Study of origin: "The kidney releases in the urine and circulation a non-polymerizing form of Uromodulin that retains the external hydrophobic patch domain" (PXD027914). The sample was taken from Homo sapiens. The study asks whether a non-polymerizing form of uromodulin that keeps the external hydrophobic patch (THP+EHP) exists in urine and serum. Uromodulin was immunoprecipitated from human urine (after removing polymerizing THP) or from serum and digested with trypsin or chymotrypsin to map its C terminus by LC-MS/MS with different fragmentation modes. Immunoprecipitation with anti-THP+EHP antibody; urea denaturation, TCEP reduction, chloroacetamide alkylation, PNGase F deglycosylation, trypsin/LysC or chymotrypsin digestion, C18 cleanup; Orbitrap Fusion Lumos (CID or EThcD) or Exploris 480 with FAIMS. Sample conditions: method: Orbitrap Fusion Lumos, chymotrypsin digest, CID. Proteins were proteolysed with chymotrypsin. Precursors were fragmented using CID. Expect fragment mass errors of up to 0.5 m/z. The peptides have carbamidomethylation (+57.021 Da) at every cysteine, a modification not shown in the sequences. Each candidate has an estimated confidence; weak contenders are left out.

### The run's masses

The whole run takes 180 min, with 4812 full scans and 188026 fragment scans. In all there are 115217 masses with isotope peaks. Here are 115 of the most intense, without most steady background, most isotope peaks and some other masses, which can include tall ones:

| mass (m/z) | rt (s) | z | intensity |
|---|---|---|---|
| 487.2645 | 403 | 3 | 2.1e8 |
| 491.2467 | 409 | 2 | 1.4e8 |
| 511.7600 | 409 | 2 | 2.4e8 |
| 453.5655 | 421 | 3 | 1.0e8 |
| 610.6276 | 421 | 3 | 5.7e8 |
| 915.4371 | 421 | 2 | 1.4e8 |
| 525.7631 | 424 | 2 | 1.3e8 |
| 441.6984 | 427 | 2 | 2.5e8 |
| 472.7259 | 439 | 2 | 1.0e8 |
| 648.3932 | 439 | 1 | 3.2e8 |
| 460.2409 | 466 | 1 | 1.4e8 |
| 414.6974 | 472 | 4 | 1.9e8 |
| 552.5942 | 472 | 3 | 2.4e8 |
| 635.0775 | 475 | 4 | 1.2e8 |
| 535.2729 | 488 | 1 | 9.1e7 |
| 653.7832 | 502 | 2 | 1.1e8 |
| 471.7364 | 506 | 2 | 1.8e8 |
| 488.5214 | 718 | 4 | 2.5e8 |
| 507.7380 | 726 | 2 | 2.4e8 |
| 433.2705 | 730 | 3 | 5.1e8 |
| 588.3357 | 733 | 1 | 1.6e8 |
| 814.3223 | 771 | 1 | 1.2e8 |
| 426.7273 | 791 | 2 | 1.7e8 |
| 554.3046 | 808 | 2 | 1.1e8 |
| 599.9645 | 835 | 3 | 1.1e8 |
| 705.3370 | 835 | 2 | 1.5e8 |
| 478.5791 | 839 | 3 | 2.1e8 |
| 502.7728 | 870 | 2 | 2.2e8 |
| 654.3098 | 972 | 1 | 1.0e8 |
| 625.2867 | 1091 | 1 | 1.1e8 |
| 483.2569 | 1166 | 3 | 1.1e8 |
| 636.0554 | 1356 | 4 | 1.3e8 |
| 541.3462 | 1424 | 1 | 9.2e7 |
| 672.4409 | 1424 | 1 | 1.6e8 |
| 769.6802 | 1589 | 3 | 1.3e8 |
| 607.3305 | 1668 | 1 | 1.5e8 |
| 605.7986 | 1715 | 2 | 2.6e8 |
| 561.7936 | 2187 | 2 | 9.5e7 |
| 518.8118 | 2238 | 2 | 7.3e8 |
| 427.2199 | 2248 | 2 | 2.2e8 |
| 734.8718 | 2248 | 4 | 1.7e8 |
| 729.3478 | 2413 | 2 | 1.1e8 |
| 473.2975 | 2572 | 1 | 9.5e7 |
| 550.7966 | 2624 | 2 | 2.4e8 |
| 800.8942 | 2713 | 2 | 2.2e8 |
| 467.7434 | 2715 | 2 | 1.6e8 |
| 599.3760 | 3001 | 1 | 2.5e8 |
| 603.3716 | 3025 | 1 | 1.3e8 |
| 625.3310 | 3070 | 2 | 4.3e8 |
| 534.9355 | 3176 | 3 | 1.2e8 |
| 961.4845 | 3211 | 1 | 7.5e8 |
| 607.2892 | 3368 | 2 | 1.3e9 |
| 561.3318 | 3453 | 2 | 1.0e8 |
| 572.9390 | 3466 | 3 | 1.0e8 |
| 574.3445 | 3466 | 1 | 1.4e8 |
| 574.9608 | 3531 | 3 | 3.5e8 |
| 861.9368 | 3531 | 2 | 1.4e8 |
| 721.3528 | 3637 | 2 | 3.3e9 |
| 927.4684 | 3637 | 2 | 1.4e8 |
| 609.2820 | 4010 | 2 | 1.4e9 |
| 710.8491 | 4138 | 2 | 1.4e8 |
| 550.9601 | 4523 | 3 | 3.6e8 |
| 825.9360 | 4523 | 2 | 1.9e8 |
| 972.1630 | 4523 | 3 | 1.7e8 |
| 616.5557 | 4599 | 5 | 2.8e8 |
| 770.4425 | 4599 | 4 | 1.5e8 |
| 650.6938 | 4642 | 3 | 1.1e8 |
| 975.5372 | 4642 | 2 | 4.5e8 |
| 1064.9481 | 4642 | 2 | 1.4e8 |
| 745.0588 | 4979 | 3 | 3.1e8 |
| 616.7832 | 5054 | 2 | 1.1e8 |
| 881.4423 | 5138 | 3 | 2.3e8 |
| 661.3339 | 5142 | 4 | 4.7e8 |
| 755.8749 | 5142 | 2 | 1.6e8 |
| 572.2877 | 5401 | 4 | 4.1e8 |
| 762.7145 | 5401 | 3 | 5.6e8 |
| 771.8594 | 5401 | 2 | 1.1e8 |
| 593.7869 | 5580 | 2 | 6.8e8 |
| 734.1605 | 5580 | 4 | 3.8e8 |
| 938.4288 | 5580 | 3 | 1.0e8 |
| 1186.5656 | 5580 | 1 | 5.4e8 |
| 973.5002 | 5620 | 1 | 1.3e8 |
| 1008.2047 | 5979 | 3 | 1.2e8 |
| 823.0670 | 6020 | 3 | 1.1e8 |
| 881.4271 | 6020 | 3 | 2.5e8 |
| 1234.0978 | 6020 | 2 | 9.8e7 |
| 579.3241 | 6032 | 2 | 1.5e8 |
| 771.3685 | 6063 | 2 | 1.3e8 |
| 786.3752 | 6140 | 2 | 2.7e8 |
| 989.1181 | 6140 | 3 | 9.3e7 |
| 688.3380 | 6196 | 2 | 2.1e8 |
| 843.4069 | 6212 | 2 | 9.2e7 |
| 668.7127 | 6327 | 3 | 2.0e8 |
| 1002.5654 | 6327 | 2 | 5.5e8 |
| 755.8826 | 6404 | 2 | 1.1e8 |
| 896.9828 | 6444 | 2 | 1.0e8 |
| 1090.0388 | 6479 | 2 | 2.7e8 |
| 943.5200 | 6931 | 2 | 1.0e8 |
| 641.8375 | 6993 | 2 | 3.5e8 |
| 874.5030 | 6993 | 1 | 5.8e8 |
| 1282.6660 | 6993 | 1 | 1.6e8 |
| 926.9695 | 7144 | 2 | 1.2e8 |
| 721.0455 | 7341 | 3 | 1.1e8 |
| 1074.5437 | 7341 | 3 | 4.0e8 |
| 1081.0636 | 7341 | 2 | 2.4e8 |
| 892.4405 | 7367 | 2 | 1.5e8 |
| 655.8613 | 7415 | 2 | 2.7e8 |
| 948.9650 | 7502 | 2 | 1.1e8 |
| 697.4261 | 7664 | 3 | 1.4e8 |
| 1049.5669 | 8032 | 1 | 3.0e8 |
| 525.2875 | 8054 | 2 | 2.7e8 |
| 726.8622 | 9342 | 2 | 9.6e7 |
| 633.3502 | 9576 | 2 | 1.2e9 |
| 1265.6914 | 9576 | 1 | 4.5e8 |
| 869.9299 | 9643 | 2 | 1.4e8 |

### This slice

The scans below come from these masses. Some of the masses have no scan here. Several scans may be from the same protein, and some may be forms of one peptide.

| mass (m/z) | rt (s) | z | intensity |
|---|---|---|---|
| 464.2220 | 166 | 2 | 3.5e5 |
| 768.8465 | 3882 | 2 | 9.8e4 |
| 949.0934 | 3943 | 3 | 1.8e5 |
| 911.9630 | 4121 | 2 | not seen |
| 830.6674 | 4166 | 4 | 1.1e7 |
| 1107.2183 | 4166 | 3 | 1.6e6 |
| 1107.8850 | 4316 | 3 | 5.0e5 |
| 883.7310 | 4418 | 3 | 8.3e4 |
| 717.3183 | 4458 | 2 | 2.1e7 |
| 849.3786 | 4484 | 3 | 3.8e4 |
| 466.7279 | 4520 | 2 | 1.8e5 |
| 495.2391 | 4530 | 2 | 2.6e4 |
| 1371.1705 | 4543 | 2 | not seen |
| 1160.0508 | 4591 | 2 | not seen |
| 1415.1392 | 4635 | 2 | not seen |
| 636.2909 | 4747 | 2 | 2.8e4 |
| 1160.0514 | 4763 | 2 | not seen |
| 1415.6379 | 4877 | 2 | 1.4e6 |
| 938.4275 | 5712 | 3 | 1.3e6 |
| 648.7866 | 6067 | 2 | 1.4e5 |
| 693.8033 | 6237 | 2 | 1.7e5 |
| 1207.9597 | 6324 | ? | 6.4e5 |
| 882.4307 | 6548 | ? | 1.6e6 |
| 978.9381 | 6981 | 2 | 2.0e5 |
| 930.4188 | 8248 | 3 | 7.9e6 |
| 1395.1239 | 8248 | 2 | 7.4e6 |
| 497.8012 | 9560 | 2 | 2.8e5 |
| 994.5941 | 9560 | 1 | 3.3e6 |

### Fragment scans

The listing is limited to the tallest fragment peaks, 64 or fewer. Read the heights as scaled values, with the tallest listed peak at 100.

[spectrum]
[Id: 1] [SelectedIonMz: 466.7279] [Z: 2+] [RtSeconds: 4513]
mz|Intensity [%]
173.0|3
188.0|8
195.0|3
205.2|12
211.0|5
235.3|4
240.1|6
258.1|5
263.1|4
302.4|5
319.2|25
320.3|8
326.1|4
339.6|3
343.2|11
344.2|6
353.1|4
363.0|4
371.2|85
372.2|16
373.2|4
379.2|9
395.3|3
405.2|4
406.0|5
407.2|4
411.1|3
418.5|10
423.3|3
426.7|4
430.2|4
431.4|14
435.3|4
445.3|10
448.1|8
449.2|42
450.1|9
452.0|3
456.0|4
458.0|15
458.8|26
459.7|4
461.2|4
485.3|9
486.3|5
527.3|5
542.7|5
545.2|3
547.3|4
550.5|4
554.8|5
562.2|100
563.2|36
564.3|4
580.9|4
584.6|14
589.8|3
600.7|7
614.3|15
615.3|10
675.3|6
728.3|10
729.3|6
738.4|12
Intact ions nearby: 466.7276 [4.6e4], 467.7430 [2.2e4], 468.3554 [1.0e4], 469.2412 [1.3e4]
Labelled peaks: y2 +NW at 319.2 | y3 +E at 448.1 | y4 +N at 562.2 | y5 +I at 675.3 | b3 +GSL at 258.1 | b4 +I at 371.2 | b5 +N at 485.3 | b6 +E at 614.3 | b7 +N at 728.3 | y3-H2O at 430.2 | y4-NH3 at 545.2 | b3-H2O at 240.1 | b4-H2O at 353.1 | a4 at 343.2 | precursor-H2O 2+ at 458.0 | b4 isotope at 372.2 | y4 isotope at 563.2 | b7 isotope at 729.3
Sequence: GSLINENW
Est. probability: 99%
From: Chymotrypsinogen A (P00766, Bos taurus), a common contaminant

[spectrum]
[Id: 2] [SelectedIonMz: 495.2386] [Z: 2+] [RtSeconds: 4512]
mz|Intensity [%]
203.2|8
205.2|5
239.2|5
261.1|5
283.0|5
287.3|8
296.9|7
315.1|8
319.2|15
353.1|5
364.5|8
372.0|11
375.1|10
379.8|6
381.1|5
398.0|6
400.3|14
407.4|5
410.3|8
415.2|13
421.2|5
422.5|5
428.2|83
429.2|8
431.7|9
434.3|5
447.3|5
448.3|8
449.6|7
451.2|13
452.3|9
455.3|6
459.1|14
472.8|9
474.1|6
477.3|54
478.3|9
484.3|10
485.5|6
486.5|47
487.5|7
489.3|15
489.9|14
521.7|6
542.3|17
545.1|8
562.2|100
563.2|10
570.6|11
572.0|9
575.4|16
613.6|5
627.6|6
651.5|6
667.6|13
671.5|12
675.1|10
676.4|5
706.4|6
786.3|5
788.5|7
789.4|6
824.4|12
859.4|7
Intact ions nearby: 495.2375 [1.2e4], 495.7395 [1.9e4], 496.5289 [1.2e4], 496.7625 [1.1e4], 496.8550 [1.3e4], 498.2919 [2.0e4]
Compared with scan 1, the neutral mass is about 57.02 Da heavier. Shared peaks include scan 1's y2, y3 and y4. Moved by the same mass: that scan's b3 to 315.1 (b4 here), b4 to 428.2 (b5 here), b5 to 542.3 (b6 here), b6 to 671.5 (b7 here).
Labelled peaks: y1 +W at 205.2 | y2 +N at 319.2 | y3 +E at 448.3 | y4 +N at 562.2 | y6 +LI at 788.5 | b4 at 315.1 | b5 +I at 428.2 | b6 +N at 542.3 | b7 +E at 671.5 | b5-H2O at 410.3 | precursor-H2O 2+ at 486.5 | b5 isotope at 429.2 | y4 isotope at 563.2
Sequence: GGSLINENW
Est. probability: 99%
From: Chymotrypsinogen A (P00766, Bos taurus), a common contaminant

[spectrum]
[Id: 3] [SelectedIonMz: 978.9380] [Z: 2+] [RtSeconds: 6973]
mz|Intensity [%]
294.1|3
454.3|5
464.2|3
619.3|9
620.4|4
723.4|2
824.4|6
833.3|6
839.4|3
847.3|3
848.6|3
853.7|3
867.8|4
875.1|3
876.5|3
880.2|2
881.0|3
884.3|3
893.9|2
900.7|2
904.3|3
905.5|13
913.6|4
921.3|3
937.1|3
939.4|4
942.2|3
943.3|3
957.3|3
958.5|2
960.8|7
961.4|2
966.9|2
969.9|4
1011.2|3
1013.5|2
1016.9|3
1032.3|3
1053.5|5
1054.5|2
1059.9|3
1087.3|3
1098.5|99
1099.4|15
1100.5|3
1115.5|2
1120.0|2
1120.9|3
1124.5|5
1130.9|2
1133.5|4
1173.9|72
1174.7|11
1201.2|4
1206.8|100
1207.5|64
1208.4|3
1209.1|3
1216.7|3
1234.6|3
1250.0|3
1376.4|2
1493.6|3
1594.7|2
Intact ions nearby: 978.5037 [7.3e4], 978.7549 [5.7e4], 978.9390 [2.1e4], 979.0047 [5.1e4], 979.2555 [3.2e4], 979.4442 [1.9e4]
Labelled peaks: y4 at 464.2 | y6 +CV at 723.4 | y7 +T at 824.4 | y10 +AGT at 1053.5 | y11 +A at 1124.5 | b8 at 833.3 | b9 +A at 904.3 | b11 +AG at 1032.3 | b12 +T at 1133.5 | b13 +T at 1234.6 | b15 +CV at 1493.6 | b16 +T at 1594.7 | b12-H2O at 1115.5 | b13-H2O at 1216.7 | a9 at 876.5 | y10 isotope at 1054.5
Sequence: LPSASDDFAAGTTCVTTGW
Est. probability: 90%
From: Chymotrypsinogen A (P00766, Bos taurus), a common contaminant

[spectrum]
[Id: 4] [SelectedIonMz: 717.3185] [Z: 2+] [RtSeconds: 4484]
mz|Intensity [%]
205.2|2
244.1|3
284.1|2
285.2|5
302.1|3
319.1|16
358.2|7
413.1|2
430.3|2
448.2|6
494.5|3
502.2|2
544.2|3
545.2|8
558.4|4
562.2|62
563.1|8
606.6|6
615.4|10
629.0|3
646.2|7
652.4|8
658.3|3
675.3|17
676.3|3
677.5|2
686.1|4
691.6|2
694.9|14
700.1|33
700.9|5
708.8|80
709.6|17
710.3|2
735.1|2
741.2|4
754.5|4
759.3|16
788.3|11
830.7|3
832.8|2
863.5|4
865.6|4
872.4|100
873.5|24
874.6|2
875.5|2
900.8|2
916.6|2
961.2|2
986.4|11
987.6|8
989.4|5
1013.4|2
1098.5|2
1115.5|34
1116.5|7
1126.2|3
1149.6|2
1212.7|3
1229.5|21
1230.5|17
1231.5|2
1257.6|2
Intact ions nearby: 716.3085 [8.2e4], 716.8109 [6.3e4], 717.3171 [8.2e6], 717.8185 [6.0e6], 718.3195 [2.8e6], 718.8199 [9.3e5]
Compared with scan 2, this peptide measures about 444.16 Da heavier. Shared peaks include that scan's y1, y2, y3, y4 and y6. Shifted by that mass: scan 2's b4 to 759.3 (b7 here), b5 to 872.4 (b8 here), b6 to 986.4 (b9 here), b7 to 1115.5 (b10 here).
Labelled peaks: y1 +W at 205.2 | y2 +N at 319.1 | y3 +E at 448.2 | y4 +N at 562.2 | y5 +I at 675.3 | y6 +L at 788.3 | y7 +S at 875.5 | y9 +GG at 989.4 | b2 +HF at 285.2 | b4 +CG at 502.2 | b6 +GS at 646.2 | b7 +L at 759.3 | b8 +I at 872.4 | b9 +N at 986.4 | b10 +E at 1115.5 | b11 +N at 1229.5 | b11 2+ at 615.4 | y2-NH3 at 302.1 | y4-H2O at 544.2 | y4-NH3 at 545.2 | y5-NH3 at 658.3 | b7-H2O at 741.2 | b10-NH3 at 1098.5 | precursor-H2O 2+ at 708.8 | y4 isotope at 563.1 | y5 isotope at 676.3 | b8 isotope at 873.5 | b9 isotope at 987.6 | b10 isotope at 1116.5 | b11 isotope at 1230.5
Sequence: HFCGGSLINENW
Est. probability: 99%
From: Chymotrypsinogen A (P00766, Bos taurus), a common contaminant

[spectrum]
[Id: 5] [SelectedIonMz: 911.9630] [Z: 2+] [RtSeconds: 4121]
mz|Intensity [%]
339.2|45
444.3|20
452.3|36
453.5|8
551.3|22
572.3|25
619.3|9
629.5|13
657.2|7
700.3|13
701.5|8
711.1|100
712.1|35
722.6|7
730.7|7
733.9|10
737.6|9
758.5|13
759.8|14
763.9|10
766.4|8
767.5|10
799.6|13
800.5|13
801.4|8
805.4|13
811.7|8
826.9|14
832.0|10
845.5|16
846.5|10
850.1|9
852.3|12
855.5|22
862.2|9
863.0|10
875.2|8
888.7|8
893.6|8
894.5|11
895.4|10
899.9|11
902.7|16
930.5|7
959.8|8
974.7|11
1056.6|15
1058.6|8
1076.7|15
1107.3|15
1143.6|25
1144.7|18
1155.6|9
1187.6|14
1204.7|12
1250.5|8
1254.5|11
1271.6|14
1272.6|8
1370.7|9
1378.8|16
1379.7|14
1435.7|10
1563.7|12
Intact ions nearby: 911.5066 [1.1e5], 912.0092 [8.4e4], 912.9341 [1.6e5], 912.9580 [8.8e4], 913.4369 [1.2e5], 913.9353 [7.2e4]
Labelled peaks: y5 at 629.5 | y6 +E at 758.5 | y7 +S at 845.5 | y10 +GSS at 1076.7 | y11 +Q at 1204.7 | y13 2+ +FD at 733.9 | y15 2+ +GE at 826.9 | b6 at 619.3 | b14 at 1435.7 | b15 +Q at 1563.7 | y10-H2O at 1058.6 | y11-NH3 at 1187.6 | b4-H2O at 339.2 | y7 isotope at 846.5
Sequence: VAGEFDQGSSSEKIQKL
Est. probability: 99%
From: Chymotrypsinogen A (P00766, Bos taurus), a common contaminant

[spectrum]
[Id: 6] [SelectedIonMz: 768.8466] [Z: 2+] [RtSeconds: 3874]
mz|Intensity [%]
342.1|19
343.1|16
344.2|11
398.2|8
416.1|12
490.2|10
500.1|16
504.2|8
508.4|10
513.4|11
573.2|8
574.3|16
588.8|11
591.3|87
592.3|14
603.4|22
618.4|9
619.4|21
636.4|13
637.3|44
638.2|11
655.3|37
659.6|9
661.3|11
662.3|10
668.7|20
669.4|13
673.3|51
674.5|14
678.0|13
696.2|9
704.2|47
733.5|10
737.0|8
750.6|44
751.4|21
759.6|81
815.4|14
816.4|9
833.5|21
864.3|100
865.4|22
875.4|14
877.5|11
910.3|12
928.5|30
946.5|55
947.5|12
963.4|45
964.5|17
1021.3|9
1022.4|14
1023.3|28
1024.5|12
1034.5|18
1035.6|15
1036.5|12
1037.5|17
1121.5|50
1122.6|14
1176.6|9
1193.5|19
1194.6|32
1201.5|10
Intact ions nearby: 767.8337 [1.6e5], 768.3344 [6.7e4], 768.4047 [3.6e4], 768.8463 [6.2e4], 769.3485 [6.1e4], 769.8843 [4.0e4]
Labelled peaks: y6 at 591.3 | y7 +L at 704.2 | y8 +C at 864.3 | y9 +V at 963.4 | y10 +A at 1034.5 | y11 +S at 1121.5 | b4 at 416.1 | b6 +SA at 574.3 | b7 +V at 673.3 | b8 +C at 833.5 | b9 +L at 946.5 | b12 +PSA at 1201.5 | y6-H2O at 573.2 | b4-H2O at 398.2 | b7-H2O at 655.3 | b8-H2O at 815.4 | b9-H2O at 928.5 | precursor-H2O 2+ at 759.6 | y6 isotope at 592.3 | b7 isotope at 674.5 | y8 isotope at 865.4 | b9 isotope at 947.5 | y9 isotope at 964.5 | y11 isotope at 1122.6
Sequence: SQTVSAVCLPSASDD
Est. probability: 99%
From: Chymotrypsinogen A (P00766, Bos taurus), a common contaminant

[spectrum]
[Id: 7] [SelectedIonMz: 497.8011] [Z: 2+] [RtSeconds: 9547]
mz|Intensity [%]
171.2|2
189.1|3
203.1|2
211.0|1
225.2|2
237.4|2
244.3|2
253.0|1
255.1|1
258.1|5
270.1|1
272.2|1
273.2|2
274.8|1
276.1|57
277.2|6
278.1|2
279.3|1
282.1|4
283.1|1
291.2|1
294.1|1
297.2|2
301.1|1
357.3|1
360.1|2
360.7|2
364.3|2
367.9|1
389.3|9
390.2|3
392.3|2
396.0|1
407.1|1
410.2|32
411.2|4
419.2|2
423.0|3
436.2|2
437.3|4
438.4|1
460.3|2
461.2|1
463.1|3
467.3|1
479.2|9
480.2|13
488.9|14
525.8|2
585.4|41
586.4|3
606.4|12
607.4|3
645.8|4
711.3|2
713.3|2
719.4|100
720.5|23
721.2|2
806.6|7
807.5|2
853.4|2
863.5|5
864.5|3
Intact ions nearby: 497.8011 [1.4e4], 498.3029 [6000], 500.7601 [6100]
Labelled peaks: y2 +GL at 189.1 | y3 +S at 276.1 | y4 +L at 389.3 | y6 +PV at 585.4 | b3 +PAI at 282.1 | b4 +Q at 410.2 | b6 +PV at 606.4 | b7 +L at 719.4 | b8 +S at 806.6 | b9 +G at 863.5 | y3-H2O at 258.1 | a5 at 479.2 | precursor-H2O 2+ at 488.9 | y4 isotope at 390.2 | b4 isotope at 411.2 | y6 isotope at 586.4 | b6 isotope at 607.4 | b7 isotope at 720.5 | b8 isotope at 807.5 | b9 isotope at 864.5
Sequence: PAIQPVLSGL
Est. probability: 99%
From: Chymotrypsinogen A (P00766, Bos taurus), a common contaminant

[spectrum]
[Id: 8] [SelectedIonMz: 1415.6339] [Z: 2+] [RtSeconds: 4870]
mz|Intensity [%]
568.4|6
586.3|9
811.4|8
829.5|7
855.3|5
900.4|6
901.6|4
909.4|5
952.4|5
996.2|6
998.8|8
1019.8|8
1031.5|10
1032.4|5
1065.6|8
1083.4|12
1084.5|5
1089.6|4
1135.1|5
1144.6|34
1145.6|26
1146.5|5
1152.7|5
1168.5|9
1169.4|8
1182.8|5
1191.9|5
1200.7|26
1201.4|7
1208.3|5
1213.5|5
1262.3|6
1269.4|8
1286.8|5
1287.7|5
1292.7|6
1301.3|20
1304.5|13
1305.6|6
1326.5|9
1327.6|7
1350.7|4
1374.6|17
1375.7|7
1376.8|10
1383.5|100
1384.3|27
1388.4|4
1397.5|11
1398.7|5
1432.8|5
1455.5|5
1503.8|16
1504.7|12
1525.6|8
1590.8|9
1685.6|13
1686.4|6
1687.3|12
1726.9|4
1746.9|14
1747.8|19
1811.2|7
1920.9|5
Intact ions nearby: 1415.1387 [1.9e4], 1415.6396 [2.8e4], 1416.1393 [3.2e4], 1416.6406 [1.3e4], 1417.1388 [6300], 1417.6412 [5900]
Labelled peaks: y9 at 909.4 | y10 +S at 996.2 | y11 +S at 1083.4 | y14 +SGV at 1326.5 | y15 +A at 1397.5 | y17 +AG at 1525.6 | y18 +C at 1685.6 | b5 at 586.3 | b7 +KD at 829.5 | b8 +A at 900.4 | b9 +M at 1031.5 | b10 +I at 1144.6 | b11 +C at 1304.5 | b12 +A at 1375.7 | b13 +G at 1432.8 | b14 +A at 1503.8 | b15 +S at 1590.8 | b17 +GV at 1746.9 | b19 +SS at 1920.9 | b23 2+ at 1200.7 | b26 2+ +SGG at 1301.3 | b5-H2O at 568.4 | b7-H2O at 811.4 | b11-NH3 at 1287.7 | b9 isotope at 1032.4 | y11 isotope at 1084.5 | b10 isotope at 1145.6 | b11 isotope at 1305.6 | y14 isotope at 1327.6 | y15 isotope at 1398.7 | b14 isotope at 1504.7 | y18 isotope at 1686.4
Sequence: WGTKIKDAMICAGASGVSSCM[+15.9949]GDSGGPL at M+1
Est. probability: 99%
From: Chymotrypsinogen A (P00766, Bos taurus), a common contaminant

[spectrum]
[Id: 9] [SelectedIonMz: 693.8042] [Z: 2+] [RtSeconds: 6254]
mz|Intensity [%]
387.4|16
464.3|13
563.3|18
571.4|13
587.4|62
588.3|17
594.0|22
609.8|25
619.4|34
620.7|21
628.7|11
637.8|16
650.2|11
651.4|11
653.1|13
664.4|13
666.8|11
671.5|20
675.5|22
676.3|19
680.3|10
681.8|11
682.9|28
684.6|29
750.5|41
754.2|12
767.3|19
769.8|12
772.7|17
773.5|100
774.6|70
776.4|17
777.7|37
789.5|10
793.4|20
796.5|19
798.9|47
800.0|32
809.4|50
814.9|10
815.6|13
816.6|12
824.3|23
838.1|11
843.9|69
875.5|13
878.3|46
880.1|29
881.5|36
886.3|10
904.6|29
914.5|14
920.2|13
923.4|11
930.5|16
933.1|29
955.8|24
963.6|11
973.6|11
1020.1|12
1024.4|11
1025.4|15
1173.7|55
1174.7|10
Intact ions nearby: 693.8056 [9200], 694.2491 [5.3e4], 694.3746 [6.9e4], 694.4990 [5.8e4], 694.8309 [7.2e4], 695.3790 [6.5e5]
Labelled peaks: y4 at 464.3 | b7 at 664.4 | b9 +CV at 923.4 | b10 +T at 1024.4 | y5 or b6 at 563.3 | y7 or b8 at 824.3
Sequence: DFAAGTTCVTTGW
Est. probability: 35%
Competing matches: anything else - 65%
From: Chymotrypsinogen A (P00766, Bos taurus), a common contaminant, if the peptide is right

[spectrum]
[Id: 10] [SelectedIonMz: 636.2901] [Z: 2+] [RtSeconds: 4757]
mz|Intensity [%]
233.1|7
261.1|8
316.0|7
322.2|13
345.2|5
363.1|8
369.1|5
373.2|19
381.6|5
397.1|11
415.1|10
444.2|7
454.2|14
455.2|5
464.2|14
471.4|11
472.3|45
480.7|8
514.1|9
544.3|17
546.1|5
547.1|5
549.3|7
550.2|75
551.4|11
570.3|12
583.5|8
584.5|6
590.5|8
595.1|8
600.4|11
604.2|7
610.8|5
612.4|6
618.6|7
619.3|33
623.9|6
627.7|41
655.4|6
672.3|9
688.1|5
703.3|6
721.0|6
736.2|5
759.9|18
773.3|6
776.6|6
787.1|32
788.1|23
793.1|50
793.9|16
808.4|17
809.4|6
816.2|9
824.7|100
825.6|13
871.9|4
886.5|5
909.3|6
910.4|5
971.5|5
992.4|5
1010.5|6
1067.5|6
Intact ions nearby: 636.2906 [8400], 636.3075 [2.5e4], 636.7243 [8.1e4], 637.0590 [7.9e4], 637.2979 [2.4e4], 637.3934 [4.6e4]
Relative to scan 3, the neutral mass is about 685.30 Da lighter. Shared peaks include scan 3's y4 and y7. Shifted by that mass: scan 3's b13 to 549.3 (b6 here), b15 to 808.4 (b8 here), b16 to 909.3 (b9 here).
Labelled peaks: y3 +TGW at 363.1 | y4 +T at 464.2 | y7 +TCV at 824.7 | b6 at 549.3 | b8 +CV at 808.4 | b9 +T at 909.3 | b10 +T at 1010.5 | b11 +G at 1067.5 | y3-H2O at 345.2 | b10-H2O at 992.4 | b8 isotope at 809.4 | y7 isotope at 825.6
Sequence: FAAGTTCVTTGW
Est. probability: 99%
From: Chymotrypsinogen A (P00766, Bos taurus), a common contaminant

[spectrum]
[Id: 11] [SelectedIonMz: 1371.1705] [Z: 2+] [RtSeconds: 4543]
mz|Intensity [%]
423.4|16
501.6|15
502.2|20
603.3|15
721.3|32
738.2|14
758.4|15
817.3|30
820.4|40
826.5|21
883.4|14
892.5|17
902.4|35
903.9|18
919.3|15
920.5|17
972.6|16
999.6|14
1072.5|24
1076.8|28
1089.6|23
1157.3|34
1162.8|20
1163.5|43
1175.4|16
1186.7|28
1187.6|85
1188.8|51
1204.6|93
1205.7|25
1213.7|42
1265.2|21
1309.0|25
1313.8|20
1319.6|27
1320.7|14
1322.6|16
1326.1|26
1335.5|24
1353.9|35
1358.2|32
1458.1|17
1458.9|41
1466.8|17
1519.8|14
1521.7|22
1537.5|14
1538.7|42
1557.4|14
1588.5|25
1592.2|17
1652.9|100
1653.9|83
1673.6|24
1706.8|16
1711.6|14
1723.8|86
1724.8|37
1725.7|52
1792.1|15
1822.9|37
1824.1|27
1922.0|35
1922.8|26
Relative to scan 5, the neutral mass is about 918.41 Da heavier. Recurring here: scan 5's y6, y10 and y11. Moved by the same mass: that scan's b6 to 1537.5 (b15 here).
Labelled peaks: y4 at 501.6 | y6 +EK at 758.4 | y10 at 1076.8 | y11 +Q at 1204.6 | y12 +D at 1319.6 | y13 +F at 1466.8 | y15 +GE at 1652.9 | y16 +A at 1723.8 | y17 +V at 1822.9 | y18 +V at 1922.0 | y22 2+ at 1162.8 | b7 at 721.3 | b8 +V at 820.4 | b9 +V at 919.3 | b11 +VA at 1089.6 | b15 at 1537.5 | y11-H2O at 1186.7 | y11-NH3 at 1187.6 | y16-NH3 at 1706.8 | b15-H2O at 1519.8 | y11-NH3 isotope at 1188.8 | y11 isotope at 1205.7 | y12 isotope at 1320.7 | y15 isotope at 1653.9 | y16 isotope at 1724.8 | y17 isotope at 1824.1 | y18 isotope at 1922.8
Sequence: CGVTTSDVVVAGEFDQGSSSEKIQKL
Est. probability: 90%
From: Chymotrypsinogen A (P00766, Bos taurus), a common contaminant

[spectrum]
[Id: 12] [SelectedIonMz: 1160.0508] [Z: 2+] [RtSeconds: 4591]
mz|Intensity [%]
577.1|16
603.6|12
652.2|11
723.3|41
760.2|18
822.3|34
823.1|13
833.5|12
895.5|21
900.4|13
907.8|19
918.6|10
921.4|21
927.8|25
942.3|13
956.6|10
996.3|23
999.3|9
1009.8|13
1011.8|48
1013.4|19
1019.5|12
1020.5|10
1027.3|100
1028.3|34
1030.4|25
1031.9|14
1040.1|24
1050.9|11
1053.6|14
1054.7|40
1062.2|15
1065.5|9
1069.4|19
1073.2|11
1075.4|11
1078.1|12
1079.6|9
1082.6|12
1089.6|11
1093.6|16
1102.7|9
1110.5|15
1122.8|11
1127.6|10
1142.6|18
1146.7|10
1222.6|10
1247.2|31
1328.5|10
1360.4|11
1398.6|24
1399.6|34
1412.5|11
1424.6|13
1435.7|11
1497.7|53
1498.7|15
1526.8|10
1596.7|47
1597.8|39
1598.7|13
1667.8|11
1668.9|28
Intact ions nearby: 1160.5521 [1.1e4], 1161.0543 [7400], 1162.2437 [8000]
Labelled peaks: y6 at 652.2 | y7 +A at 723.3 | y8 +V at 822.3 | y9 +V at 921.4 | y10 +V at 1020.5 | y12 +SD at 1222.6 | y14 +TT at 1424.6 | y22 2+ at 1110.5 | b9 at 895.5 | b14 at 1398.6 | b15 +V at 1497.7 | b16 +V at 1596.7 | b17 +A at 1667.8 | b11-H2O at 1079.6 | y8 isotope at 823.1 | b15 isotope at 1498.7 | b16 isotope at 1597.8
Sequence: VVTAAHCGVTTSDVVVAGEFDQG
Est. probability: 99%
From: Chymotrypsinogen A (P00766, Bos taurus), a common contaminant

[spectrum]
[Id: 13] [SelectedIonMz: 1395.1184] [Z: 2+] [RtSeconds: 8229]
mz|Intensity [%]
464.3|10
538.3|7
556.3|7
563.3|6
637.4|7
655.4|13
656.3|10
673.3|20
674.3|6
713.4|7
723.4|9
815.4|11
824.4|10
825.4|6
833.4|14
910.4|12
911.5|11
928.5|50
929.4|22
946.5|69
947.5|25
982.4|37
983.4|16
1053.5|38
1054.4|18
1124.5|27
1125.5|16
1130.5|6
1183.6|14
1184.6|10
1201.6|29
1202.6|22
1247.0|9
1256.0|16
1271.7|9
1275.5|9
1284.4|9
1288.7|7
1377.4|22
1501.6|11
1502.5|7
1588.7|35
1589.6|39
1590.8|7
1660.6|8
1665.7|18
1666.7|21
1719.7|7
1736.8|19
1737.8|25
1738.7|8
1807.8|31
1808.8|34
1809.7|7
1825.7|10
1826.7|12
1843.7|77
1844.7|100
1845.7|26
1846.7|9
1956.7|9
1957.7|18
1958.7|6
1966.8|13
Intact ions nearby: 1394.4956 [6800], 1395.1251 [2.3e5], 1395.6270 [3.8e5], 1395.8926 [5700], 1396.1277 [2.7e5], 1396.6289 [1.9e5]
Compared with scan 3, this peptide measures about 832.36 Da heavier. The peaks in common include that scan's y4, y6, y7, y10 and y11. Moved by the same mass: scan 3's b8 to 1665.7 (b16 here), b9 to 1736.8 (b17 here).
Labelled peaks: y4 at 464.3 | y5 +V at 563.3 | y6 +C at 723.4 | y7 +T at 824.4 | y9 +GT at 982.4 | y10 +A at 1053.5 | y11 +A at 1124.5 | y14 +DDF at 1501.6 | y15 +S at 1588.7 | y18 +PSA at 1843.7 | b7 at 673.3 | b8 +C at 833.4 | b9 +L at 946.5 | b11 +PS at 1130.5 | b12 +A at 1201.6 | b13 +S at 1288.7 | b16 +DDF at 1665.7 | b17 +A at 1736.8 | b18 +A at 1807.8 | y18-H2O at 1825.7 | b6-H2O at 556.3 | b7-H2O at 655.4 | b8-H2O at 815.4 | b9-H2O at 928.5 | b12-H2O at 1183.6 | b17-NH3 at 1719.7 | y12 or b13-NH3 at 1271.7 | b7 isotope at 674.3 | y7 isotope at 825.4 | b9 isotope at 947.5 | y9 isotope at 983.4 | y10 isotope at 1054.4 | y11 isotope at 1125.5 | b12 isotope at 1202.6 | y14 isotope at 1502.5 | y15 isotope at 1589.6 | b16 isotope at 1666.7 | b17 isotope at 1737.8 | b18 isotope at 1808.8 | y18-H2O isotope at 1826.7 | y18 isotope at 1844.7
Sequence: SQTVSAVCLPSASDDFAAGTTCVTTGW
Est. probability: 99%
From: Chymotrypsinogen A (P00766, Bos taurus), a common contaminant

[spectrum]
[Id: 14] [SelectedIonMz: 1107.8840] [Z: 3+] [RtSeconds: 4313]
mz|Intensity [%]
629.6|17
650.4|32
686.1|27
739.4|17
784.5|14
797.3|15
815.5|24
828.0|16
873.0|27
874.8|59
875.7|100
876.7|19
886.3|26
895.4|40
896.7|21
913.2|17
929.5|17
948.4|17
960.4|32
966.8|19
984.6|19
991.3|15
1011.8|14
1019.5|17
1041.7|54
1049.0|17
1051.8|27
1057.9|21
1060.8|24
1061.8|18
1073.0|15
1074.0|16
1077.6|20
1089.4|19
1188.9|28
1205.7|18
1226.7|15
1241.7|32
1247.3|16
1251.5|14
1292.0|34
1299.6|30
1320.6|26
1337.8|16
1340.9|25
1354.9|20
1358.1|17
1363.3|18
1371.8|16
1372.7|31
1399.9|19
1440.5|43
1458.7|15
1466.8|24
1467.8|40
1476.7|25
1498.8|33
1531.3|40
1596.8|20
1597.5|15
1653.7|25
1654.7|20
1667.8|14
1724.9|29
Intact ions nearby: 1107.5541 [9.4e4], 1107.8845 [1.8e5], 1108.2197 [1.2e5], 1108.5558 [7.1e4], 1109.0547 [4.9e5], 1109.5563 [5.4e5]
Labelled peaks: y10 at 1077.6 | y11 +Q at 1205.7 | y12 +D at 1320.6 | y13 +F at 1467.8 | y15 +GE at 1653.7 | y19 2+ at 1011.8 | y25 2+ at 1292.0 | y26 2+ +C at 1371.8 | y27 2+ +H at 1440.5 | y27 3+ at 960.4 | y30 3+ +TAA at 1041.7 | b7 at 739.4 | b9 +GV at 895.4 | b13 at 1299.6 | b13 2+ at 650.4 | b17 at 1667.8 | b30 2+ at 1531.3 | b29 2+ or y28-H2O 2+ at 1466.8 | y14 or b16 at 1596.8 | y16 or b18 at 1724.9 | y15 isotope at 1654.7
Sequence: VVTAAHCGVTTSDVVVAGEFDQGSSSEKIQ[+0.9840]KL at M+1
Est. probability: 75%
Competing matches: VVTAAHCGVTTSDVVVAGEFDQ[+0.9840]GSSSEKIQKL at M+1 - 15%
From: Chymotrypsinogen A (P00766, Bos taurus), a common contaminant

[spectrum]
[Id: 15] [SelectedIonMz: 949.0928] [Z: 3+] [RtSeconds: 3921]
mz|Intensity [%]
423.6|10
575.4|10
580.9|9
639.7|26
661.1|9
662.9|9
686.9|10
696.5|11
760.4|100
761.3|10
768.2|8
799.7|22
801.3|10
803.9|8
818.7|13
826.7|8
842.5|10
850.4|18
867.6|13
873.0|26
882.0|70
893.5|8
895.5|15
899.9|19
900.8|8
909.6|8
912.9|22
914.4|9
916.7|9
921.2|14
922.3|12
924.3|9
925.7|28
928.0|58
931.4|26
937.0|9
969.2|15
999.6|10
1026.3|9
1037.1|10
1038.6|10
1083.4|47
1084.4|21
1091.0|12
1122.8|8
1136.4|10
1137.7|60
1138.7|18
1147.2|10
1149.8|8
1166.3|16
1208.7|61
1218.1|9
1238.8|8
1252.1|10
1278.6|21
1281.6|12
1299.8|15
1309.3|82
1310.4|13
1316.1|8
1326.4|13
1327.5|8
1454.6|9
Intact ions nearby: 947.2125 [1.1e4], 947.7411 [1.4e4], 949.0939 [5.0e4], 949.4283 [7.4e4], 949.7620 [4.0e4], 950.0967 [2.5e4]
Labelled peaks: y11 at 1083.4 | y14 +SGV at 1326.4 | y16 +GA at 1454.6 | b10 2+ at 580.9 | b11 2+ +C at 661.1 | b14 2+ +AGA at 760.4 | b15 2+ +S at 803.9 | b17 2+ +GV at 882.0 | b18 2+ +S at 925.7 | b19 2+ +S at 969.2 | b21 2+ +CM[+15.9949] at 1122.8 | b23 2+ +GD at 1208.7 | b24 2+ +S at 1252.1 | b26 2+ +GG at 1309.3 | b18-H2O 2+ at 916.7 | b12 2+ or b6-H2O at 696.5 | b17-H2O 2+ or b26 3+ at 873.0 | y11 isotope at 1084.4 | y14 isotope at 1327.5
Sequence: WGTKIKDAM[+15.9949]ICAGASGVSSCM[+15.9949]GDSGGPL
Est. probability: 90%
From: Chymotrypsinogen A (P00766, Bos taurus), a common contaminant

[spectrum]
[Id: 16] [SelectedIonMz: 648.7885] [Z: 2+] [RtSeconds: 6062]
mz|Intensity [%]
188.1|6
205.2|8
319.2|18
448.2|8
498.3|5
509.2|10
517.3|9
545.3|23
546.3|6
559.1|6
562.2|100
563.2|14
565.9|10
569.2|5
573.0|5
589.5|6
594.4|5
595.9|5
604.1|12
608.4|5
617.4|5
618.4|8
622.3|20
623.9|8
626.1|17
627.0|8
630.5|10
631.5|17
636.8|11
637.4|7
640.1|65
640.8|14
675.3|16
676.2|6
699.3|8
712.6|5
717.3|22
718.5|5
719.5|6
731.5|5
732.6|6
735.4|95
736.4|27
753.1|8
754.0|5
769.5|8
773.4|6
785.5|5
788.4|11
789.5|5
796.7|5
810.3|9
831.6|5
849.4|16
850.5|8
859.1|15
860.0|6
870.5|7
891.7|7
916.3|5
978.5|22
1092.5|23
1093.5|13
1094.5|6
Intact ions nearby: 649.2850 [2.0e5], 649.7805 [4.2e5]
Relative to scan 4, the neutral mass is about 137.06 Da lighter. Recurring here: that scan's y1, y2, y3, y4, y5 and y6. Moved by the same mass: that scan's b6 to 509.2 (b5 here), b7 to 622.3 (b6 here), b8 to 735.4 (b7 here), b9 to 849.4 (b8 here), b10 to 978.5 (b9 here).
Labelled peaks: y1 +W at 205.2 | y2 +N at 319.2 | y3 +E at 448.2 | y4 +N at 562.2 | y5 +I at 675.3 | y6 +L at 788.4 | b5 at 509.2 | b6 +L at 622.3 | b7 +I at 735.4 | b8 +N at 849.4 | b9 +E at 978.5 | b10 +N at 1092.5 | y1-NH3 at 188.1 | y4-NH3 at 545.3 | b7-H2O at 717.3 | a6 at 594.4 | precursor-H2O 2+ at 640.1 | y4-NH3 isotope at 546.3 | y4 isotope at 563.2 | y5 isotope at 676.2 | b7 isotope at 736.4 | y6 isotope at 789.5 | b8 isotope at 850.5 | b10 isotope at 1093.5
Sequence: FCGGSLINENW
Est. probability: 99%
From: Chymotrypsinogen A (P00766, Bos taurus), a common contaminant

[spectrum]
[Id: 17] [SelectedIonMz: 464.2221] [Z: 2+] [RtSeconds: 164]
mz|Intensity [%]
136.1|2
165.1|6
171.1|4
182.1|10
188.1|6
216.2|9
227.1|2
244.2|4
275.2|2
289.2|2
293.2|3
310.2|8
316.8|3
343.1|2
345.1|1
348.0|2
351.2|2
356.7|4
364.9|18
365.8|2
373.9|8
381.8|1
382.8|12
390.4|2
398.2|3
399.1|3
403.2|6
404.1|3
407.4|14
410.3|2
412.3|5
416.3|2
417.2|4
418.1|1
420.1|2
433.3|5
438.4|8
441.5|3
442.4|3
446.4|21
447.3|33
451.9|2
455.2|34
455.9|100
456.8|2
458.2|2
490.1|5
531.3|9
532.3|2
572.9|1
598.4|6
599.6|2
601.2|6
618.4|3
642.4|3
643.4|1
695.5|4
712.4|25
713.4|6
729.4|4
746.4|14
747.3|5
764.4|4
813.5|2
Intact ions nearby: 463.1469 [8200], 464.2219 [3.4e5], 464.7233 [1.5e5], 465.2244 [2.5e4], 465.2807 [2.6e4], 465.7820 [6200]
Labelled peaks: y1 +Y at 182.1 | y2 +K at 310.2 | y3 +K at 438.4 | y4 +C at 598.4 | y5 +N at 712.4 | y5 2+ at 356.7 | y6 2+ +T at 407.4 | b2 +NT at 216.2 | b4 +NC at 490.1 | b5 +K at 618.4 | b6 +K at 746.4 | y2-NH3 at 293.2 | b5-NH3 at 601.2 | b6-NH3 at 729.4 | b6-H2O 2+ at 364.9 | a2 at 188.1 | precursor-H2O 2+ at 455.2 | Y immonium at 136.1 | y5 isotope at 713.4 | b6 isotope at 747.3
Sequence: NTNCKKY
Est. probability: 99%
From: Chymotrypsinogen A (P00766, Bos taurus), a common contaminant

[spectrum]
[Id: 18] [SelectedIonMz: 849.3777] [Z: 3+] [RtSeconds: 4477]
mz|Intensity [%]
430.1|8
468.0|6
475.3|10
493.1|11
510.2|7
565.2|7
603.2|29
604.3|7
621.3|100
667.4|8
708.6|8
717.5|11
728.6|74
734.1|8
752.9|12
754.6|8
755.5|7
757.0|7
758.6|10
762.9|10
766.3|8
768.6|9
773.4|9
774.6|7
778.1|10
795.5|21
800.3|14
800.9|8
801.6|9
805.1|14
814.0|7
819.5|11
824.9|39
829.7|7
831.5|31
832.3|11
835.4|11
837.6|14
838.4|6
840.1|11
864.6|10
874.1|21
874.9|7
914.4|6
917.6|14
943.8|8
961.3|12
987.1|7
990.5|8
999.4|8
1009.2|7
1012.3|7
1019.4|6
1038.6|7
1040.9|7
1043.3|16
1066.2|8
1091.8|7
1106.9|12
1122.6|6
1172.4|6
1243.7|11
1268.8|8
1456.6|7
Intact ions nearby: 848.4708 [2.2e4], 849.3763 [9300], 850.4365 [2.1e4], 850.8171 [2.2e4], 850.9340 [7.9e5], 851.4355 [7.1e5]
Labelled peaks: y8 at 800.3 | y11 +SGV at 1043.3 | y23 3+ at 768.6 | b17 2+ at 874.1 | b18 2+ +S at 917.6 | b19 2+ +S at 961.3 | b20 2+ +C at 1040.9 | b21 2+ +M at 1106.9
Sequence: WGTKIKDAMICAGASGVSSCMGDSG
Est. probability: 90%
From: Chymotrypsinogen A (P00766, Bos taurus), a common contaminant

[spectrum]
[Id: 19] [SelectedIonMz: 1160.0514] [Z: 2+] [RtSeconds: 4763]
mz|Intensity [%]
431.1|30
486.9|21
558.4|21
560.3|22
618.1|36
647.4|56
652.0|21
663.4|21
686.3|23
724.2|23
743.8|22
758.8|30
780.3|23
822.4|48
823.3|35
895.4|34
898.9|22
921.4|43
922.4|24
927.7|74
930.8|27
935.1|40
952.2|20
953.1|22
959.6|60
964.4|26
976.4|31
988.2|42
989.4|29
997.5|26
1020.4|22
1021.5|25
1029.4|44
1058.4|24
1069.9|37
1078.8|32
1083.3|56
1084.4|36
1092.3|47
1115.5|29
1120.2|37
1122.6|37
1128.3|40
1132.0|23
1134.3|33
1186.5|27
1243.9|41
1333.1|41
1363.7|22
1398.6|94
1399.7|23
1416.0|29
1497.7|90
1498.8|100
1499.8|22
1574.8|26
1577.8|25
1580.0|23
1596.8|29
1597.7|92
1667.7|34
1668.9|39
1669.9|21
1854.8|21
The same precursor as scan 12, but 3 min later. Recurring here: that scan's b9, b14, b15, b16, b17, y8, y9 and y10.
Labelled peaks: y8 at 822.4 | y9 +V at 921.4 | y10 +V at 1020.4 | b9 at 895.4 | b14 at 1398.6 | b15 +V at 1497.7 | b16 +V at 1596.8 | b17 +A at 1667.7 | b21 2+ at 1058.4 | b22 2+ +Q at 1122.6 | y9 isotope at 922.4 | b14 isotope at 1399.7 | b15 isotope at 1498.8
Sequence: VVTAAHCGVTTSDVVVAGEFDQG
Est. probability: 90%
From: Chymotrypsinogen A (P00766, Bos taurus), a common contaminant

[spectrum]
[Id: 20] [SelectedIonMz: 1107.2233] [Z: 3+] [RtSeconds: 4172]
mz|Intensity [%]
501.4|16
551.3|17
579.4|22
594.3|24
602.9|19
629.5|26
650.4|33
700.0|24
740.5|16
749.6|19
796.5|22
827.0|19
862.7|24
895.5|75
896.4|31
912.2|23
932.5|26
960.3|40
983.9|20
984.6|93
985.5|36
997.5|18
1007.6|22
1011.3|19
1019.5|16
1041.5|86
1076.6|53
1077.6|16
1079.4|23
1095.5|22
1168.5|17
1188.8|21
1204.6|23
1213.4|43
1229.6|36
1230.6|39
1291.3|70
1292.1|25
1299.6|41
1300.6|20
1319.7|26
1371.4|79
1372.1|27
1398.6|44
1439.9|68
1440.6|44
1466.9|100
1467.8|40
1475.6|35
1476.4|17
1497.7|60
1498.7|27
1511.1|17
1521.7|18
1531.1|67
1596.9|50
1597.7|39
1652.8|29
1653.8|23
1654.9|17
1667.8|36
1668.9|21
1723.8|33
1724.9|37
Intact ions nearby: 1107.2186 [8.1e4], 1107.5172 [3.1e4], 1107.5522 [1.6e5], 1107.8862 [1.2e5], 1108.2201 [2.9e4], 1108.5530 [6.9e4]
Relative to scan 11, this peptide measures about 578.32 Da heavier. The peaks in common include scan 11's y4, y10, y11, y12, y15 and y16. Shifted by that mass: scan 11's b7 to 1299.6 (b13 here), b8 to 1398.6 (b14 here), b9 to 1497.7 (b15 here), b11 to 1667.8 (b17 here).
Labelled peaks: y4 at 501.4 | y5 +K at 629.5 | y8 +SSE at 932.5 | y9 +S at 1019.5 | y10 +G at 1076.6 | y11 +Q at 1204.6 | y12 +D at 1319.7 | y15 +GEF at 1652.8 | y15 2+ at 827.0 | y16 +A at 1723.8 | y17 2+ +V at 912.2 | y19 2+ +VV at 1011.3 | y23 2+ at 1213.4 | y25 2+ +GV at 1291.3 | y26 2+ +C at 1371.4 | y27 2+ +H at 1439.9 | y27 3+ at 960.3 | y28 2+ +A at 1475.6 | y28 3+ at 983.9 | y29 2+ +A at 1511.1 | y29 3+ at 1007.6 | y30 3+ +T at 1041.5 | b6 at 579.4 | b8 +CG at 796.5 | b9 +V at 895.5 | b13 at 1299.6 | b13 2+ at 650.4 | b14 +V at 1398.6 | b14 2+ at 700.0 | b15 +V at 1497.7 | b15 2+ at 749.6 | b16 +V at 1596.9 | b17 +A at 1667.8 | b30 2+ at 1531.1 | y6-H2O at 740.5 | b30-H2O 2+ at 1521.7 | a6 at 551.3 | y16 2+ or b18 2+ at 862.7 | b29 2+ or y13 at 1466.9 | b9 isotope at 896.4 | y10 isotope at 1077.6 | b13 isotope at 1300.6 | b15 isotope at 1498.7 | b16 isotope at 1597.7 | y15 isotope at 1653.8 | b17 isotope at 1668.9
Sequence: VVTAAHCGVTTSDVVVAGEFDQGSSSEKIQKL
Est. probability: 99%
From: Chymotrypsinogen A (P00766, Bos taurus), a common contaminant

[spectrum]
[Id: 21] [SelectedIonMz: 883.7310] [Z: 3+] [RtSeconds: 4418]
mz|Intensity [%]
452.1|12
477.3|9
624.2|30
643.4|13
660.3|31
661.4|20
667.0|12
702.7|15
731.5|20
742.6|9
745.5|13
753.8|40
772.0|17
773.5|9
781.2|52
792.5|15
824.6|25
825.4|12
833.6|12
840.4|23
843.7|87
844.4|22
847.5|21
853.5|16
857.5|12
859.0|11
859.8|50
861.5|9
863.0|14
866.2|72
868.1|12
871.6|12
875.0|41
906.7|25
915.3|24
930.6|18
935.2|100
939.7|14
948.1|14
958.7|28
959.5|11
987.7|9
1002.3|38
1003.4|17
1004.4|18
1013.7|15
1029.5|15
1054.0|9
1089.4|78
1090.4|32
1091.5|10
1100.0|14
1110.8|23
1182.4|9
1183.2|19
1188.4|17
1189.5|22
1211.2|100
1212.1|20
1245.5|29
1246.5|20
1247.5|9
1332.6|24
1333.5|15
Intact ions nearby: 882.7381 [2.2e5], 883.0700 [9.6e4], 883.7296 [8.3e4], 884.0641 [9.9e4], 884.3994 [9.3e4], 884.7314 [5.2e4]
Labelled peaks: y7 at 624.2 | y9 +CM at 915.3 | y10 +S at 1002.3 | y11 +S at 1089.4 | y12 +V at 1188.4 | y13 +G at 1245.5 | y14 +S at 1332.6 | b6 at 643.4 | b9 +AMI at 958.7 | b11 +CA at 1189.5 | b15 2+ at 731.5 | b16 2+ +V at 781.2 | b17 2+ +S at 824.6 | b18 2+ +S at 868.1 | b19 2+ +C at 948.1 | b20 2+ +M at 1013.7 | b22 2+ +GD[+21.9819] at 1110.8 | b25 2+ +SGG at 1211.2 | b16-H2O 2+ at 772.0 | y24 2+ or b24 2+ at 1182.4 | b9 isotope at 959.5 | y10 isotope at 1003.4 | y11 isotope at 1090.4 | y14 isotope at 1333.5
Sequence: GTKIKDAMICAGASGVSSCMGDSGGPL and a sodium ion in place of a proton (+21.982 Da), position not fixed by the fragments
Est. probability: 90%
From: Chymotrypsinogen A (P00766, Bos taurus), a common contaminant

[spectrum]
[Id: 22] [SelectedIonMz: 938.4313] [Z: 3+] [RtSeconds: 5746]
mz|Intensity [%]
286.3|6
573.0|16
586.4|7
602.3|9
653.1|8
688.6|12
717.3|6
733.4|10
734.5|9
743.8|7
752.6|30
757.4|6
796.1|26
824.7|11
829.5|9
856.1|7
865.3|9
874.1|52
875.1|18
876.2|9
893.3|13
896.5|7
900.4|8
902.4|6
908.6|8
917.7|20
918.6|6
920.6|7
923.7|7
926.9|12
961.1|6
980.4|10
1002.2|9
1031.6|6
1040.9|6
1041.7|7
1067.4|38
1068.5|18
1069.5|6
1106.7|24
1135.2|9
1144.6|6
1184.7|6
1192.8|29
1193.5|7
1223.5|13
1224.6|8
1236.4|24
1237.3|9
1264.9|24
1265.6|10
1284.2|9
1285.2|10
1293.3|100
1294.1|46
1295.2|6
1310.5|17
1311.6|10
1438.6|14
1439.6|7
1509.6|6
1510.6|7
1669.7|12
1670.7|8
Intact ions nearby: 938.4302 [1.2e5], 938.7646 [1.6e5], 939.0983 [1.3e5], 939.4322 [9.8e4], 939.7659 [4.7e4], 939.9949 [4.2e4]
Compared with scan 15, the neutral mass is about 31.98 Da lighter. Moved by the same mass, divided by the ion's charge: scan 15's b21 2+ to 1106.7, b23 2+ to 1192.8, b24 2+ to 1236.4, b26 2+ to 1293.3.
Labelled peaks: y3 +GPL at 286.3 | y7 at 602.3 | y8 +M at 733.4 | y9 +C at 893.3 | y10 +S at 980.4 | y11 +S at 1067.4 | y13 +GV at 1223.5 | y14 +S at 1310.5 | y16 +GA at 1438.6 | y17 +A at 1509.6 | y18 +C at 1669.7 | b5 at 586.4 | b7 +KD at 829.5 | b8 +A at 900.4 | b9 +M at 1031.6 | b10 +I at 1144.6 | b10 2+ at 573.0 | b11 2+ +C at 653.1 | b12 2+ +A at 688.6 | b14 2+ +GA at 752.6 | b15 2+ +S at 796.1 | b17 2+ +GV at 874.1 | b18 2+ +S at 917.7 | b19 2+ +S at 961.1 | b20 2+ +C at 1040.9 | b21 2+ +M at 1106.7 | b22 2+ +G at 1135.2 | b23 2+ +D at 1192.8 | b24 2+ +S at 1236.4 | b25 2+ +G at 1264.9 | b26 2+ +G at 1293.3 | b18-H2O 2+ at 908.6 | b26-H2O 2+ at 1284.2 | b16 2+ or b24 3+ at 824.7 | y11 isotope at 1068.5 | y13 isotope at 1224.6 | y14 isotope at 1311.6 | y16 isotope at 1439.6 | y18 isotope at 1670.7
Sequence: WGTKIKDAMICAGASGVSSCMGDSGGPL
Est. probability: 99%
From: Chymotrypsinogen A (P00766, Bos taurus), a common contaminant

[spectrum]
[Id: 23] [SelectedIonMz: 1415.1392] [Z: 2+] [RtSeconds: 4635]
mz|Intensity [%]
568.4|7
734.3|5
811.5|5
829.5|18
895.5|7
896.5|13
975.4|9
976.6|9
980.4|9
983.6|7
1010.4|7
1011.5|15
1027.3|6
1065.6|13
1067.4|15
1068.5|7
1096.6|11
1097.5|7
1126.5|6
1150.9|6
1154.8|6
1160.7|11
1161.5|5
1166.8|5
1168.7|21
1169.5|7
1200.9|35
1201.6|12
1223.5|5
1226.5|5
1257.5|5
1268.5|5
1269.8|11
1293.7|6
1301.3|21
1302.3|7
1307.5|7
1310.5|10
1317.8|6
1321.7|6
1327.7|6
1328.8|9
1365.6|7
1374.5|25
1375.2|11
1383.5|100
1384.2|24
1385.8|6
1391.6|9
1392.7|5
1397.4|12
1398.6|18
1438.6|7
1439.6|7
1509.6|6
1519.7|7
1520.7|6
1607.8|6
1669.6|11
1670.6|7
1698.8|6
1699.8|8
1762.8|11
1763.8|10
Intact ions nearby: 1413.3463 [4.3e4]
Against scan 15, this peptide measures about 15.99 Da lighter. Moved by the same mass, divided by the ion's charge: scan 15's b23 2+ to 1200.9, b26 2+ to 1301.3, y11 to 1067.4, y14 to 1310.5, y16 to 1438.6.
Labelled peaks: y10 at 980.4 | y11 +S at 1067.4 | y13 +GV at 1223.5 | y14 +S at 1310.5 | y16 +GA at 1438.6 | y17 +A at 1509.6 | y18 +C at 1669.6 | y26 2+ at 1293.7 | b7 at 829.5 | b10 +AM[+15.9949]I at 1160.7 | b12 +CA at 1391.6 | b14 +GA at 1519.7 | b17 +SGV at 1762.8 | b23 2+ at 1200.9 | b26 2+ +SGG at 1301.3 | b5-H2O at 568.4 | b7-H2O at 811.5 | y11 isotope at 1068.5 | b10 isotope at 1161.5 | b12 isotope at 1392.7 | y16 isotope at 1439.6 | b14 isotope at 1520.7 | y18 isotope at 1670.6 | b17 isotope at 1763.8
Sequence: WGTKIKDAM[+15.9949]ICAGASGVSSCMGDSGGPL
Est. probability: 90%
From: Chymotrypsinogen A (P00766, Bos taurus), a common contaminant

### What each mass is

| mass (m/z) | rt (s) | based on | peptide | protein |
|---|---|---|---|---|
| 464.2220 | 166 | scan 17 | NTNCKKY | Chymotrypsinogen A (P00766) of Bos taurus, a contaminant |
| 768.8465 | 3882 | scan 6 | SQTVSAVCLPSASDD | Chymotrypsinogen A (P00766) of Bos taurus, a contaminant |
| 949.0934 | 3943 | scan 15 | WGTKIKDAM[+15.9949]ICAGASGVSSCM[+15.9949]GDSGGPL | Chymotrypsinogen A (P00766) of Bos taurus, a contaminant |
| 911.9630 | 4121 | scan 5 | VAGEFDQGSSSEKIQKL | Chymotrypsinogen A (P00766) of Bos taurus, a contaminant |
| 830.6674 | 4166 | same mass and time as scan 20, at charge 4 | VVTAAHCGVTTSDVVVAGEFDQGSSSEKIQKL | Chymotrypsinogen A (P00766) of Bos taurus, a contaminant |
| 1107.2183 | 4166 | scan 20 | VVTAAHCGVTTSDVVVAGEFDQGSSSEKIQKL | Chymotrypsinogen A (P00766) of Bos taurus, a contaminant |
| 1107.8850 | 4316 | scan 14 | VVTAAHCGVTTSDVVVAGEFDQGSSSEKIQ[+0.9840]KL at M+1 (uncertain) | Chymotrypsinogen A (P00766) of Bos taurus, a contaminant |
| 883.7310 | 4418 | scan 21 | GTKIKDAMICAGASGVSSCMGDSGGPL plus a sodium ion in place of a proton (+21.982 Da), site not determined | Chymotrypsinogen A (P00766) of Bos taurus, a contaminant |
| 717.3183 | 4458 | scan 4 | HFCGGSLINENW | Chymotrypsinogen A (P00766) of Bos taurus, a contaminant |
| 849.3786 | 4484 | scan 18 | WGTKIKDAMICAGASGVSSCMGDSG | Chymotrypsinogen A (P00766) of Bos taurus, a contaminant |
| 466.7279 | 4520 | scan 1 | GSLINENW | Chymotrypsinogen A (P00766) of Bos taurus, a contaminant |
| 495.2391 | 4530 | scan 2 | GGSLINENW | Chymotrypsinogen A (P00766) of Bos taurus, a contaminant |
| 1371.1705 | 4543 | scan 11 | CGVTTSDVVVAGEFDQGSSSEKIQKL | Chymotrypsinogen A (P00766) of Bos taurus, a contaminant |
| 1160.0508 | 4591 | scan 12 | VVTAAHCGVTTSDVVVAGEFDQG | Chymotrypsinogen A (P00766) of Bos taurus, a contaminant |
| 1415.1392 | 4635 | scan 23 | WGTKIKDAM[+15.9949]ICAGASGVSSCMGDSGGPL | Chymotrypsinogen A (P00766) of Bos taurus, a contaminant |
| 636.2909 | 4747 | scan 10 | FAAGTTCVTTGW | Chymotrypsinogen A (P00766) of Bos taurus, a contaminant |
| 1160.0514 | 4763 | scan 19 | VVTAAHCGVTTSDVVVAGEFDQG | Chymotrypsinogen A (P00766) of Bos taurus, a contaminant |
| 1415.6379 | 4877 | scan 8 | WGTKIKDAMICAGASGVSSCM[+15.9949]GDSGGPL at M+1 | Chymotrypsinogen A (P00766) of Bos taurus, a contaminant |
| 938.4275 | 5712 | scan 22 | WGTKIKDAMICAGASGVSSCMGDSGGPL | Chymotrypsinogen A (P00766) of Bos taurus, a contaminant |
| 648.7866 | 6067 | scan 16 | FCGGSLINENW | Chymotrypsinogen A (P00766) of Bos taurus, a contaminant |
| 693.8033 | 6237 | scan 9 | DFAAGTTCVTTGW (only a guess) | Chymotrypsinogen A (P00766) of Bos taurus, a contaminant, if the peptide is right |
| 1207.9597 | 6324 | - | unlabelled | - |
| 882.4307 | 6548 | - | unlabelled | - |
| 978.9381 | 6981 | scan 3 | LPSASDDFAAGTTCVTTGW | Chymotrypsinogen A (P00766) of Bos taurus, a contaminant |
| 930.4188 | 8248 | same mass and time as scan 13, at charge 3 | SQTVSAVCLPSASDDFAAGTTCVTTGW | Chymotrypsinogen A (P00766) of Bos taurus, a contaminant |
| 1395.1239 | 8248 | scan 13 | SQTVSAVCLPSASDDFAAGTTCVTTGW | Chymotrypsinogen A (P00766) of Bos taurus, a contaminant |
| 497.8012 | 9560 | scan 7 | PAIQPVLSGL | Chymotrypsinogen A (P00766) of Bos taurus, a contaminant |
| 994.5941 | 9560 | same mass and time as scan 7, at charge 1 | PAIQPVLSGL | Chymotrypsinogen A (P00766) of Bos taurus, a contaminant |

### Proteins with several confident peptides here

- Scans 1, 2, 3, 4, 5, 6, 7, 8, 10, 11, 12, 13, 14, 15, 16, 17, 18, 19, 20, 21, 22 and 23: 17 peptides of Chymotrypsinogen A (P00766, Bos taurus), a common contaminant. These scans cover residues 4-13, 40-83, 115-141 and 165-199 of its 245 residues. Scan 9 may belong here too.